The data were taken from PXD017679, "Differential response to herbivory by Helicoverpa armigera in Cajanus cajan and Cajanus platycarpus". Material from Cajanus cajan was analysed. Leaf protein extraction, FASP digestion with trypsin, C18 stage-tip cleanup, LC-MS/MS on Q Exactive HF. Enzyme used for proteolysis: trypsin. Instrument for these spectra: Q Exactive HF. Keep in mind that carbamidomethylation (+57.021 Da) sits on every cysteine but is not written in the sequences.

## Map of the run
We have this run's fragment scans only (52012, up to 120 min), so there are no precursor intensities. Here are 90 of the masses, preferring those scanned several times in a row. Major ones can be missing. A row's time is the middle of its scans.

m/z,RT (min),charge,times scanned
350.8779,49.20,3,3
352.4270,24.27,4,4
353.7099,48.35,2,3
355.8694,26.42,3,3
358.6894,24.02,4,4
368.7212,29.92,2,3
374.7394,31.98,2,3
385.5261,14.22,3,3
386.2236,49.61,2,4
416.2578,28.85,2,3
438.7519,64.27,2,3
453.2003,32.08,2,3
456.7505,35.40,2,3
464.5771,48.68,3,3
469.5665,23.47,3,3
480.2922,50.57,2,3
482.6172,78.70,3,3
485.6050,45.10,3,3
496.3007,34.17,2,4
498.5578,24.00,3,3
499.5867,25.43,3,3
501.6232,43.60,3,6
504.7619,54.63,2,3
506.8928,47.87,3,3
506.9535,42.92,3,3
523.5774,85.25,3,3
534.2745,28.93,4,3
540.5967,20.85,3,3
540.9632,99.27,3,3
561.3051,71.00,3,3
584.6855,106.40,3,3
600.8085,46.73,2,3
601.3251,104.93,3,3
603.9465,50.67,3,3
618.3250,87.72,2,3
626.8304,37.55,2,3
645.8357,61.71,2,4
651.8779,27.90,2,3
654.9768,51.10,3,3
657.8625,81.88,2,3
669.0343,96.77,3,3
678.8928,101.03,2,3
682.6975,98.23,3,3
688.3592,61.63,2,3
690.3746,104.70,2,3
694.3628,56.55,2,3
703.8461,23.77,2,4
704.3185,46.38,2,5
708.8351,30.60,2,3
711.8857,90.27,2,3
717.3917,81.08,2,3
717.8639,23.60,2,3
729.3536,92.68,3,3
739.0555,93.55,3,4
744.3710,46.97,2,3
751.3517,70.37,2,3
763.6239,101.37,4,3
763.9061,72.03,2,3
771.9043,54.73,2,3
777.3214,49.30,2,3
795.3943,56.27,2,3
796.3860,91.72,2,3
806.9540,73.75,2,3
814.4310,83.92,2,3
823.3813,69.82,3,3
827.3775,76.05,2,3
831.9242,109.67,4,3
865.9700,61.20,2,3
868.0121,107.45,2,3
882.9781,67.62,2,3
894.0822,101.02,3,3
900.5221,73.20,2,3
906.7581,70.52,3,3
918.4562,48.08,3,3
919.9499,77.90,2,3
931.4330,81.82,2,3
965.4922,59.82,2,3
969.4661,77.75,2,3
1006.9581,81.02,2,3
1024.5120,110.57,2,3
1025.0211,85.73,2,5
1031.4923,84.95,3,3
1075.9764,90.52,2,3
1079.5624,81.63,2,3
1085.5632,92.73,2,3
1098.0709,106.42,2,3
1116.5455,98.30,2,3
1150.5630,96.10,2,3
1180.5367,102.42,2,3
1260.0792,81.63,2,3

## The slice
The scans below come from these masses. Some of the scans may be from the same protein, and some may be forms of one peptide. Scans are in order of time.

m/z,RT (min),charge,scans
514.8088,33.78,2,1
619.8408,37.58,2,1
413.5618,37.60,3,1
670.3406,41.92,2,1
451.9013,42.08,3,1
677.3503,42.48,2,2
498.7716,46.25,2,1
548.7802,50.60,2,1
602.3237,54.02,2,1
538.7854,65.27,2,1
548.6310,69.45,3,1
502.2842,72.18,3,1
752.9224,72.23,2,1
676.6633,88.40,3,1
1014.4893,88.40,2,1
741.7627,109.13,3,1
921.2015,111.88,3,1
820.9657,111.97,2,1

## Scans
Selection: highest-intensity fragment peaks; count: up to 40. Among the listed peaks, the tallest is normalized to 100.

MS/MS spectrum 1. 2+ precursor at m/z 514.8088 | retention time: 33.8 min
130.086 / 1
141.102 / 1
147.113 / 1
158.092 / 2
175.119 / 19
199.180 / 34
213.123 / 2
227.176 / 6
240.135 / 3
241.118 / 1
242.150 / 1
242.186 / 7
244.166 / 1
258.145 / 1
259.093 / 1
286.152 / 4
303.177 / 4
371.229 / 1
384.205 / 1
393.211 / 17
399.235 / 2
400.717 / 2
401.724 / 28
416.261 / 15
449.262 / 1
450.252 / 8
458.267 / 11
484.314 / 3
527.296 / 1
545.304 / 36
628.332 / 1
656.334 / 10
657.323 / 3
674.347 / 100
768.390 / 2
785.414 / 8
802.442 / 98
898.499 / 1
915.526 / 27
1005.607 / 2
First choice: ILKEELQR
Confidence in the match: 0.99
Ion assignments:
y5 674.347
y6 802.442
y4 545.304
a2 199.180
y6²⁺ 401.724
y7 915.526
y1 175.119
y6-NH3²⁺ 393.211
y3 416.261
y7²⁺ 458.267
y5-H2O 656.334
y6-NH3 785.414
int LK 242.186
b2 227.176
y2-NH3 286.152
y2 303.177
int KE-H2O 240.135
b4 484.314
y5-NH3 657.323
y3-NH3 399.235
y1-NH3 158.092
y7-NH3 898.499
y7-H2O²⁺ 449.262
int LKE 371.229
int LQ 242.150
int KE 258.145
y4-H2O 527.296
int EE 259.093

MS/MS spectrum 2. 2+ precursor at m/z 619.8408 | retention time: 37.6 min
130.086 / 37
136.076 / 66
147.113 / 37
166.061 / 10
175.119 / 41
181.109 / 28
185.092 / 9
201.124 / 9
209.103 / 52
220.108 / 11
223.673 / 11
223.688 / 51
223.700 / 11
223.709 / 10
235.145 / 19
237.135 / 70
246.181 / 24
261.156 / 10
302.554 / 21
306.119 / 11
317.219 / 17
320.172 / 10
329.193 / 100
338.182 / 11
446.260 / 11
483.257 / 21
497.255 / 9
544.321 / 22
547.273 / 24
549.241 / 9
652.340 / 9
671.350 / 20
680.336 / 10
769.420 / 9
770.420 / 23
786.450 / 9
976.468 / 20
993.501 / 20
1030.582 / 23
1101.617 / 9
First choice: HADKDIIEAVK
Confidence in the match: 0.99
Ion assignments:
b2 209.103
y1 147.113
y1-NH3 130.086
a2 181.109
y2 246.181
y9 1030.582
b9-NH3 976.468
b9 993.501
y3 317.219
b3-H2O 306.119
y4 446.260
b6 680.336
a6 652.340
b5-H2O 549.241
b9²⁺ 497.255
y10 1101.617

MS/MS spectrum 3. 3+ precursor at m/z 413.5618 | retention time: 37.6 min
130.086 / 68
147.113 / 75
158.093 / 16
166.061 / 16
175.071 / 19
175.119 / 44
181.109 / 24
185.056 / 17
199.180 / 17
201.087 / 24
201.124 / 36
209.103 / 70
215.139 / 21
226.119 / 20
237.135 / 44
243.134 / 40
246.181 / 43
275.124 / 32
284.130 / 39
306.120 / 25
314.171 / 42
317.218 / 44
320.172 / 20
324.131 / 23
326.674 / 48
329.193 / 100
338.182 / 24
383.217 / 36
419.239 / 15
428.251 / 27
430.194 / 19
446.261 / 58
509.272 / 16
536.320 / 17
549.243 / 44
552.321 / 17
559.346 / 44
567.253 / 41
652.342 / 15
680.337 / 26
Same neutral mass as scan 2, at another charge and at about the same time. Shared peaks include that scan's b2, b6, y1, y2, y3 and y4.
First choice: HADKDIIEAVK
Confidence in the match: 0.99
Ion assignments:
y1 147.113
b2 209.103
y1-NH3 130.086
y4 446.261
b5-H2O 549.243
y5 559.346
y3 317.218
y2 246.181
int IEA 314.171
b5 567.253
int IE 243.134
b5²⁺ 284.130
b5-H2O²⁺ 275.124
y4-H2O 428.251
b6 680.337
b3-H2O 306.120
int EA 201.087
a2 181.109
b3 324.131
int IE-CO 215.139
int ADKD 430.194
a6 652.342

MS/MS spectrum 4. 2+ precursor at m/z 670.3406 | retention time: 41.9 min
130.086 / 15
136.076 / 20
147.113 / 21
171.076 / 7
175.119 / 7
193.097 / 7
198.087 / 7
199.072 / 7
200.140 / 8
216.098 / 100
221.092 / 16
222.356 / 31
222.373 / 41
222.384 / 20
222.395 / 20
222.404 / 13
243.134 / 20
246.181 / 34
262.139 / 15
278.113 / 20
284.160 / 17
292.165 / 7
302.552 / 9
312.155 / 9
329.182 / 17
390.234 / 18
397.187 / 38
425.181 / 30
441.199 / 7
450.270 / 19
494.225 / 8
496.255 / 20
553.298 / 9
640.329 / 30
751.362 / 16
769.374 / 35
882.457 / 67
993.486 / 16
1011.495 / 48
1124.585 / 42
First choice: TNLELESYKDK
Confidence in the match: 0.99
Ion assignments:
b2 216.098
y7 882.457
y8 1011.495
y9 1124.585
y6 769.374
y5 640.329
y1 147.113
imm. Y 136.076
int LE 243.134
y3 390.234
b3 329.182
y6-H2O 751.362
y8-H2O 993.486
y2 262.139
y1-NH3 130.086
y4 553.298
b3-NH3 312.155
int SYKD 494.225
b2-NH3 199.072
int YK 292.165
b4-NH3 441.199
b2-H2O 198.087

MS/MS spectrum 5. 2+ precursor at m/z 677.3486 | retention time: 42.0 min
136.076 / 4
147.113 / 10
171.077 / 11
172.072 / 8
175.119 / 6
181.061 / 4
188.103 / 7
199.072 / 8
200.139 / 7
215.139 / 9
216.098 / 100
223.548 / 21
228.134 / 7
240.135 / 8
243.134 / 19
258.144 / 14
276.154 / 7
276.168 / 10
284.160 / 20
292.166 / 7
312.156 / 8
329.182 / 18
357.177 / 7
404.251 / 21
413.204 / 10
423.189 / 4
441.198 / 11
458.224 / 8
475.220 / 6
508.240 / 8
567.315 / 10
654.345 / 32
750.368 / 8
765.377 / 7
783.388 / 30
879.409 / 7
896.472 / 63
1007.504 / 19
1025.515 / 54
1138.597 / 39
First choice: TNLELESYKEK
Confidence in the match: 0.99
Ion assignments:
b2 216.098
y7 896.472
y8 1025.515
y9 1138.597
y5 654.345
y6 783.388
y3 404.251
int LE 243.134
y8-H2O 1007.504
b3 329.182
y2-H2O 258.144
b4-NH3 441.198
y1 147.113
y4 567.315
int LE-CO 215.139
b4 458.224
b2-NH3 199.072
b3-NH3 312.156
int ESYK 508.240
int YK 292.166
y6-H2O 765.377
a2 188.103
int NL 228.134
int NL-CO 200.139
int NLE 357.177
y2 276.154
imm. Y 136.076

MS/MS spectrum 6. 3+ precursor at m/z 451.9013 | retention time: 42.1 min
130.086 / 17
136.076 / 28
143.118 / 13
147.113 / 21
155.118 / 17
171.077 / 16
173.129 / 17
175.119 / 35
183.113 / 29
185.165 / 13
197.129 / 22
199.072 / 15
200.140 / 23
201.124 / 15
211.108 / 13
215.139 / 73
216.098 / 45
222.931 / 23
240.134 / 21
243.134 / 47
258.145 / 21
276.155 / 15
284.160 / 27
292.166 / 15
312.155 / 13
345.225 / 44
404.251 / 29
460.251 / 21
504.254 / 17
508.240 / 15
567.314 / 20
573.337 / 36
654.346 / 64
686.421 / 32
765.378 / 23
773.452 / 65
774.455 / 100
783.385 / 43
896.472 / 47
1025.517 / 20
The same neutral mass as scan 5, in a different charge state and at about the same time. Recurring here: that scan's y1, y2, y3, y4, y5, y6, y7 and y8.
First choice: TNLELESYKEK
Confidence in the match: 0.99
Ion assignments:
y5 654.346
y7 896.472
b2 216.098
y6 783.385
y3 404.251
imm. Y 136.076
y4²⁺ 284.160
y6-H2O 765.378
y2-H2O 258.145
y1 147.113
y8 1025.517
y4 567.314
y1-NH3 130.086
y8-H2O²⁺ 504.254
y2 276.155
b2-NH3 199.072
int ESYK 508.240
b3-NH3 312.155

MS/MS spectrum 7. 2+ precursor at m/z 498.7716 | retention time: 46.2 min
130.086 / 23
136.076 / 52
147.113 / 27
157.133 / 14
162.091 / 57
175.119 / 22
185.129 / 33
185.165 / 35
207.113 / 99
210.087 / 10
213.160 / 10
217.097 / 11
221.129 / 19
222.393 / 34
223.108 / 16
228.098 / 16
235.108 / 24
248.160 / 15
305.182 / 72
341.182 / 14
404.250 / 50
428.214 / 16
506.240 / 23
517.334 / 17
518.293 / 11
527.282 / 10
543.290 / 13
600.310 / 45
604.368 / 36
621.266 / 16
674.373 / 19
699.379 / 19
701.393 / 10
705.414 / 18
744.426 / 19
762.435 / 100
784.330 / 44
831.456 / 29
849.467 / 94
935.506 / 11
First choice: FSGTSLVGTK
Confidence in the match: 0.99
Ion assignments:
y8 762.435
a2 207.113
y9 849.467
y3 305.182
y4 404.250
y6 604.368
int LV-CO 185.165
y9-H2O 831.456
y1 147.113
b2 235.108
y1-NH3 130.086
y8-H2O 744.426
y7 705.414
y5 517.334
y2 248.160
b2-H2O 217.097
int LV 213.160

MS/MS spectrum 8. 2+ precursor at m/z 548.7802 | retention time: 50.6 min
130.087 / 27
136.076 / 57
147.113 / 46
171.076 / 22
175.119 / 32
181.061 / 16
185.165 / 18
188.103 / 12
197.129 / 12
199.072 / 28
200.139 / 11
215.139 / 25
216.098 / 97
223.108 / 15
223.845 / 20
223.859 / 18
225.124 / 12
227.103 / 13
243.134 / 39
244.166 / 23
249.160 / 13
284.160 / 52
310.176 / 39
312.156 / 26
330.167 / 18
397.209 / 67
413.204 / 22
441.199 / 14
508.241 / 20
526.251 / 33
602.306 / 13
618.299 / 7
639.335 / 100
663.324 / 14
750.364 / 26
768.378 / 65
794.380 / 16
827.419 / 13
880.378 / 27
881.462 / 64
Relative to scan 4, the neutral mass is about 243.12 Da lighter. Recurring here: scan 4's b2 and y1. Moved by the same mass: scan 4's y4 to 310.176 (y2 here), y5 to 397.209 (y3 here), y6 to 526.251 (y4 here), y7 to 639.335 (y5 here), y8 to 768.378 (y6 here).
First choice: TNLELESYK
Confidence in the match: 0.99
Ion assignments:
y5 639.335
b2 216.098
y3 397.209
y6 768.378
y7 881.462
imm. Y 136.076
y1 147.113
y2 310.176
int LE 243.134
y4 526.251
b2-NH3 199.072
y1-NH3 130.087
y6-H2O 750.364
b3-NH3 312.156
int LE-CO 215.139
y4-H2O 508.241
int LES 330.167
b4-NH3 441.199
a2 188.103
int LE-H2O 225.124

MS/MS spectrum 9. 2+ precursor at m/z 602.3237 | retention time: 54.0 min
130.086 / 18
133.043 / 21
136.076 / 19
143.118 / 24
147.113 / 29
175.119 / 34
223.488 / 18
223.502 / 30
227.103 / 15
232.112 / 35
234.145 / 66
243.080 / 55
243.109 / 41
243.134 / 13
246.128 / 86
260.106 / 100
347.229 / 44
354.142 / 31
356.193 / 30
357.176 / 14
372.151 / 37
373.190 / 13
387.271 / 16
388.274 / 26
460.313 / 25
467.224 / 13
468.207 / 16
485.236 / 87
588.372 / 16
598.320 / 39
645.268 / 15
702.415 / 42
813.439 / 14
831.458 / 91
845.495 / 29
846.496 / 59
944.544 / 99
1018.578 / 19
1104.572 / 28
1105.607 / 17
First choice: VCIENQIISK
Confidence in the match: 0.99
Ion assignments:
b2 260.106
y8 944.544
y7 831.458
int IENQ 485.236
y2 234.145
y3 347.229
y6 702.415
int NQ 243.109
int ENQ 372.151
a2 232.112
int ENQ-H2O 354.142
int NQI 356.193
y1 147.113
y9 1104.572
y4 460.313
imm. C(cam) 133.043
y1-NH3 130.086
y5 588.372
int IEN 357.176
y7-H2O 813.439
int IE 243.134
b3 373.190

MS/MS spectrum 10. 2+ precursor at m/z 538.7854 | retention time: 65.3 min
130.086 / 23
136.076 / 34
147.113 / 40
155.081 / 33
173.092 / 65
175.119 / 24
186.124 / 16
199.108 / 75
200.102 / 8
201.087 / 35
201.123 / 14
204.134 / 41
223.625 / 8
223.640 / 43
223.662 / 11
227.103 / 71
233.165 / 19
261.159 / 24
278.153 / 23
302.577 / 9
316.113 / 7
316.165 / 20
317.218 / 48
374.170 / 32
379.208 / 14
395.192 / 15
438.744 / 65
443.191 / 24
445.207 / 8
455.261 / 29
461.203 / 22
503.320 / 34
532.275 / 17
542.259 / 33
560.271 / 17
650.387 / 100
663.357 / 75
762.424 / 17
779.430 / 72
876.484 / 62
First choice: AEPEFSVLGK
Confidence in the match: 0.99
Ion assignments:
y6 650.387
int EP-CO 199.108
y7 779.430
int EP 227.103
a2 173.092
y8²⁺ 438.744
y8 876.484
y3 317.218
y2 204.134
y1 147.113
b2 201.087
y5 503.320
int PEF 374.170
y1-NH3 130.086
int PEFS 461.203
int PEFSV 560.271
y2-H2O 186.124
Likely interfering peptide: EDAVGNIFGR (2+, m/z 539.27): y1 175.119, b3 316.113, y3 379.208, y6 663.357, y7 762.424

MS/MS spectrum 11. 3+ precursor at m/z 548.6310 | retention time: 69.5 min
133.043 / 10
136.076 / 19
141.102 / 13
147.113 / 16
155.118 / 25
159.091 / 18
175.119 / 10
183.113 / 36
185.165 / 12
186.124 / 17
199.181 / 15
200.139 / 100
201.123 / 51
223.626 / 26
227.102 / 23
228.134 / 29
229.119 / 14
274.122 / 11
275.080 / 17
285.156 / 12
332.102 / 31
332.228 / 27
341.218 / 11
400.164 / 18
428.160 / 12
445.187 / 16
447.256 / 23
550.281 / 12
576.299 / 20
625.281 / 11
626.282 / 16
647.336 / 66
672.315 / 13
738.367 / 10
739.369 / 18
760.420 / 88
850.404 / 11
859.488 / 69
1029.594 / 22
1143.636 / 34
First choice: NLICNGLVLAEDGKK
Confidence in the match: 0.99
Ion assignments:
a2 200.139
y7 760.420
y8 859.488
y6 647.336
y11 1143.636
int CNG 332.102
b2 228.134
y3 332.228
y4 447.256
y10 1029.594
y5 576.299
int CN 275.080
int GK 186.124
y1 147.113
int ICNG 445.187
b6 672.315
int NGL 285.156
int IC 274.122
b3 341.218
imm. C(cam) 133.043

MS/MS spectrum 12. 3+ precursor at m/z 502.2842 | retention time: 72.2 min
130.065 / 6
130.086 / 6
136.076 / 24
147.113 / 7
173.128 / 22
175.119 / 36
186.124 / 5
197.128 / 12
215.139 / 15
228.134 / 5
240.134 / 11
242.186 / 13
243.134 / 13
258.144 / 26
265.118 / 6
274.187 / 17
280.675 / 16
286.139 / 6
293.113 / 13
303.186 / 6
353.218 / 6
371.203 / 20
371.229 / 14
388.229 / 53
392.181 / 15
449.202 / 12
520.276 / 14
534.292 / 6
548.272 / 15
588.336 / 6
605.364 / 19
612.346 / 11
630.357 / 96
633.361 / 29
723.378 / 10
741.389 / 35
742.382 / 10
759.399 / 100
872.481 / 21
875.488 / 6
First choice: LKEYVLEELNVR
Confidence in the match: 0.99
Ion assignments:
y6 759.399
y5 630.357
y3 388.229
y1 175.119
y6-H2O 741.389
b5 633.361
int KE 258.144
imm. Y 136.076
y7 872.481
y3-NH3 371.203
a5 605.364
y2 274.187
int LE-CO 215.139
int EYV 392.181
b3 371.229
int KEYV 520.276
b2 242.186
int EY 293.113
int LE 243.134
int KE-H2O 240.134
y5-H2O 612.346
b4 534.292
b3-H2O 353.218
b7 875.488
int EY-CO 265.118
int LN 228.134

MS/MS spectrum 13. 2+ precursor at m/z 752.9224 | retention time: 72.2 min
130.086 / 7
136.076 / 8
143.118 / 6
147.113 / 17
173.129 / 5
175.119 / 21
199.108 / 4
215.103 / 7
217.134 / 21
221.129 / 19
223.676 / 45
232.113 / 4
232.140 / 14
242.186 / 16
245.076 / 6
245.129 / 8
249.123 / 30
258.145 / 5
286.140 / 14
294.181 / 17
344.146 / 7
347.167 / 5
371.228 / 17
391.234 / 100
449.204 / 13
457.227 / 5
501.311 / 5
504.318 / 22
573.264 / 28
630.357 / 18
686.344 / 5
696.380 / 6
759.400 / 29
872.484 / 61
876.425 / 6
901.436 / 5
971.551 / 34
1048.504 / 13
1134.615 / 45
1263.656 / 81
The same neutral mass as scan 12, in a different charge state and at about the same time. The peaks in common include scan 12's b2, b3, y1, y5, y6 and y7.
First choice: LKEYVLEELNVR
Confidence in the match: 0.99
Ion assignments:
y10 1263.656
y7 872.484
y9 1134.615
y8 971.551
y6 759.400
y1 175.119
y5 630.357
b3 371.228
b2 242.186
imm. Y 136.076
y11²⁺ 696.380
y4 501.311
int KE 258.145
Likely interfering peptide: VDELFNTIPEDGR (2+, m/z 752.87): b2 215.103, y2 232.140, b3 344.146, y3 347.167, b4 457.227, y5 573.264, y6 686.344, y8 901.436, y9 1048.504

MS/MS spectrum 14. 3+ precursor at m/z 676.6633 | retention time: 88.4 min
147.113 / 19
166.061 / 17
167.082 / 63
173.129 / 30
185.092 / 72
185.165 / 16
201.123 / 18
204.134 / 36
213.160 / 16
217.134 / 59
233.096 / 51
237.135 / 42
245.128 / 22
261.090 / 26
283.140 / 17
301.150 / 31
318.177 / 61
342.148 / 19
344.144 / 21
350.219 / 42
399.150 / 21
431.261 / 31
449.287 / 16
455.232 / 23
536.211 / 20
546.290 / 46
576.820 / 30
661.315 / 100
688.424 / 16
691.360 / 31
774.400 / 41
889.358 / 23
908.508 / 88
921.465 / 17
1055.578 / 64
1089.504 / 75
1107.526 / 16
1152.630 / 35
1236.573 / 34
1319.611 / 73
First choice: EMVIVHPDADFLDDINGK
Confidence in the match: 0.99
Ion assignments:
y6 661.315
b10-H2O 1089.504
y12 1319.611
y3 318.177
a2 233.096
y5 546.290
int IVH 350.219
int VH 237.135
y7 774.400
y2 204.134
b11-H2O 1236.573
y3-NH3 301.150
b6-H2O 691.360
y4 431.261
b2 261.090
b4-H2O 455.232
int PDAD 399.150
int LDD 344.144
b3-H2O 342.148
y1 147.113
int VI-CO 185.165
int VIVH 449.287
int VI 213.160

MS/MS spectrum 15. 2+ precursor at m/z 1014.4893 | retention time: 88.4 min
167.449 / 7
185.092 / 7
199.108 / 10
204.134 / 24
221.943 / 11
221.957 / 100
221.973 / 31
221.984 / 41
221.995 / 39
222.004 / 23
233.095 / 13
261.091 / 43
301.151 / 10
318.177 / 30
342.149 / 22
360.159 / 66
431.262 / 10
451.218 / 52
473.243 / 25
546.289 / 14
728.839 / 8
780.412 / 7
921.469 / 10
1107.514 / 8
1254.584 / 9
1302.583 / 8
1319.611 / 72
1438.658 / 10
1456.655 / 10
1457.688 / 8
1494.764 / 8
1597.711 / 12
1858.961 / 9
The same neutral mass as scan 14, at another charge and at about the same time. Shared peaks include scan 14's b2, y2, y3, y4, y5 and y12.
First choice: EMVIVHPDADFLDDINGK
Confidence in the match: 0.99
Ion assignments:
y12 1319.611
b3 360.159
b2 261.091
y3 318.177
b4 473.243
y2 204.134
b3-H2O 342.149
y5 546.289
a2 233.095
b14 1597.711
y13-H2O 1438.658
y3-NH3 301.151
y4 431.262
y8 921.469
b11 1254.584
b10 1107.514
y12-NH3 1302.583
y13²⁺ 728.839

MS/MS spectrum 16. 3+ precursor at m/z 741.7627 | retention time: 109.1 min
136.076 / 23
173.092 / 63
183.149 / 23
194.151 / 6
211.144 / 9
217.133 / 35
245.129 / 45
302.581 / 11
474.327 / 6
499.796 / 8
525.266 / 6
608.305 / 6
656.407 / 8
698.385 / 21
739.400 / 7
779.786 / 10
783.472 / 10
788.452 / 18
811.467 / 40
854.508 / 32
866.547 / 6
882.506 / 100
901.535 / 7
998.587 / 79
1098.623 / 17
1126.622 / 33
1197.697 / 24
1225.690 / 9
First choice: RLEIEGLAPFVPIDQATLLK
Confidence in the match: 0.90
Ion assignments:
b8 882.506
y9 998.587
int AT 173.092
int PF 245.129
b7 811.467
int PF-CO 217.133
b10 1126.622
a8 854.508
a11 1197.697
int PI-CO 183.149
b6 698.385
y7 788.452
a10 1098.623
a7 783.472
int PI 211.144
b11 1225.690
y9²⁺ 499.796
y8 901.535
y4 474.327
int PIDQA 525.266

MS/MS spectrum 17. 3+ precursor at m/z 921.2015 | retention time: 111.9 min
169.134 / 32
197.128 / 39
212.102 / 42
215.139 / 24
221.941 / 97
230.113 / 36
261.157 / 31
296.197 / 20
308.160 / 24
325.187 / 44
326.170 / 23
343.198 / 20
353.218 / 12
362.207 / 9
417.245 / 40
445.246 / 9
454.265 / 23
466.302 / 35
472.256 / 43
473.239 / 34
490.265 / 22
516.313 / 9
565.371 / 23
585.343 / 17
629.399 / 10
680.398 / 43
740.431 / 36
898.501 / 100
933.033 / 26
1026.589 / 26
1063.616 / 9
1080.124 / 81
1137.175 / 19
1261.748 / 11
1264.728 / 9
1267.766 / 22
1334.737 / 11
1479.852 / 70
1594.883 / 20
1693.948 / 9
First choice: QTIFLPVVGLVDPDKLKPGDLVGVNK
Confidence in the match: 0.99
Ion assignments:
y9 898.501
y21²⁺ 1080.124
y14 1479.852
b3-H2O 325.187
b4-H2O 472.256
b2-H2O 212.102
y4 417.245
int PV 197.128
y14²⁺ 740.431
b2 230.113
int PVVGL 466.302
b4-NH3 473.239
int PV-CO 169.134
y2 261.157
y10 1026.589
int TI 215.139
int PDKL 454.265
b3-NH3 326.170
int PVVGLV 565.371
y12 1267.766
b4 490.265
b3 343.198
int PVV 296.197
y15 1594.883
b5-H2O 585.343
int PVVG 353.218
y6 629.399
b12-H2O 1264.728
y5 516.313
y16 1693.948
int TIF 362.207

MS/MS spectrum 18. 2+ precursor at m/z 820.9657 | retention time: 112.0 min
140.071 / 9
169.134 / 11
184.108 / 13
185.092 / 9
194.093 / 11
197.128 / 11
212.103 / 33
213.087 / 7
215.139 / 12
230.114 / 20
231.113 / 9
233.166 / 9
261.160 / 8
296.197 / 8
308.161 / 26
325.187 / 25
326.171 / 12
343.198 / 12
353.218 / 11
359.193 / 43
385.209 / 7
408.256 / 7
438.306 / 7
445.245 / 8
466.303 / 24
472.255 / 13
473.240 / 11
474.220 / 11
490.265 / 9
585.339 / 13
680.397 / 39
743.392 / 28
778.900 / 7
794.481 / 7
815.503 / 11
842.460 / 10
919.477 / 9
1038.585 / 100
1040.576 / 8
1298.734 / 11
Against scan 17, this peptide measures about 1120.67 Da lighter. Recurring here: scan 17's b2, b3 and b4. Shifted by that mass: scan 17's y14 to 359.193 (y3 here), y15 to 474.220 (y4 here).
First choice: QTIFLPVVGLVDPDK
Confidence in the match: 0.99
Ion assignments:
y10 1038.585
y3 359.193
b2-H2O 212.103
y7 743.392
b3-H2O 325.187
int PVVGL 466.303
b2 230.114
b5-H2O 585.339
b4-H2O 472.255
int TI 215.139
b3 343.198
b3-NH3 326.171
int PV-CO 169.134
int PVVG 353.218
y12 1298.734
b4-NH3 473.240
y4 474.220
int PV 197.128
y8 842.460
int IF-CO 233.166
b4 490.265
int PVV 296.197
int IF 261.160
int GLVD 385.209
b2-NH3 213.087

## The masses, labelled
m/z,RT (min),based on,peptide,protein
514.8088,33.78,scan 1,ILKEELQR,26S protease regulatory subunit 6A isogeny (A0A151U4U9)
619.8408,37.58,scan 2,HADKDIIEAVK,isoleucine--tRNA ligase (A0A151TLY3)
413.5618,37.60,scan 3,HADKDIIEAVK,isoleucine--tRNA ligase (A0A151TLY3)
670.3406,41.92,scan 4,TNLELESYKDK,a variant or close relative of 26S protease regulatory subunit 6A isogeny (A0A151U4U9)
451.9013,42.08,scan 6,TNLELESYKEK,26S protease regulatory subunit 6A isogeny (A0A151U4U9)
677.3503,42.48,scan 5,TNLELESYKEK,26S protease regulatory subunit 6A isogeny (A0A151U4U9)
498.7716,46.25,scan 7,FSGTSLVGTK,isoleucine--tRNA ligase (A0A151TLY3)
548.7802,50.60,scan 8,TNLELESYK,26S protease regulatory subunit 6A isogeny (A0A151U4U9)
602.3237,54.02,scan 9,VCIENQIISK,isoleucine--tRNA ligase (A0A151TLY3)
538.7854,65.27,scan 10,AEPEFSVLGK,isoleucine--tRNA ligase (A0A151TLY3)
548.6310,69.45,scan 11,NLICNGLVLAEDGKK,isoleucine--tRNA ligase (A0A151TLY3)
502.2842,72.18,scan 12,LKEYVLEELNVR,isoleucine--tRNA ligase (A0A151TLY3)
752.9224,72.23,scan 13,LKEYVLEELNVR,isoleucine--tRNA ligase (A0A151TLY3)
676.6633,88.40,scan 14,EMVIVHPDADFLDDINGK,isoleucine--tRNA ligase (A0A151TLY3)
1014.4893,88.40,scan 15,EMVIVHPDADFLDDINGK,isoleucine--tRNA ligase (A0A151TLY3)
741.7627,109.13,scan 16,RLEIEGLAPFVPIDQATLLK,isoleucine--tRNA ligase (A0A151TLY3)
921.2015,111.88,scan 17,QTIFLPVVGLVDPDKLKPGDLVGVNK,26S protease regulatory subunit 6A isogeny (A0A151U4U9)
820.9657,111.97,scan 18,QTIFLPVVGLVDPDK,26S protease regulatory subunit 6A isogeny (A0A151U4U9)

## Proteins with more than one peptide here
- Scans 1, 4, 5, 6, 8, 17 and 18: 6 peptides of 26S protease regulatory subunit 6A isogeny (KK1_006984, A0A151U4U9) or of its close relatives.
- Scans 2, 3, 7, 9, 10, 11, 12, 13, 14, 15 and 16: 8 peptides of isoleucine--tRNA ligase (KK1_021664, A0A151TLY3). These scans cover residues 286-295, 341-350, 377-387, 590-604, 673-692, 847-876 and 892-901 of its 1060 residues.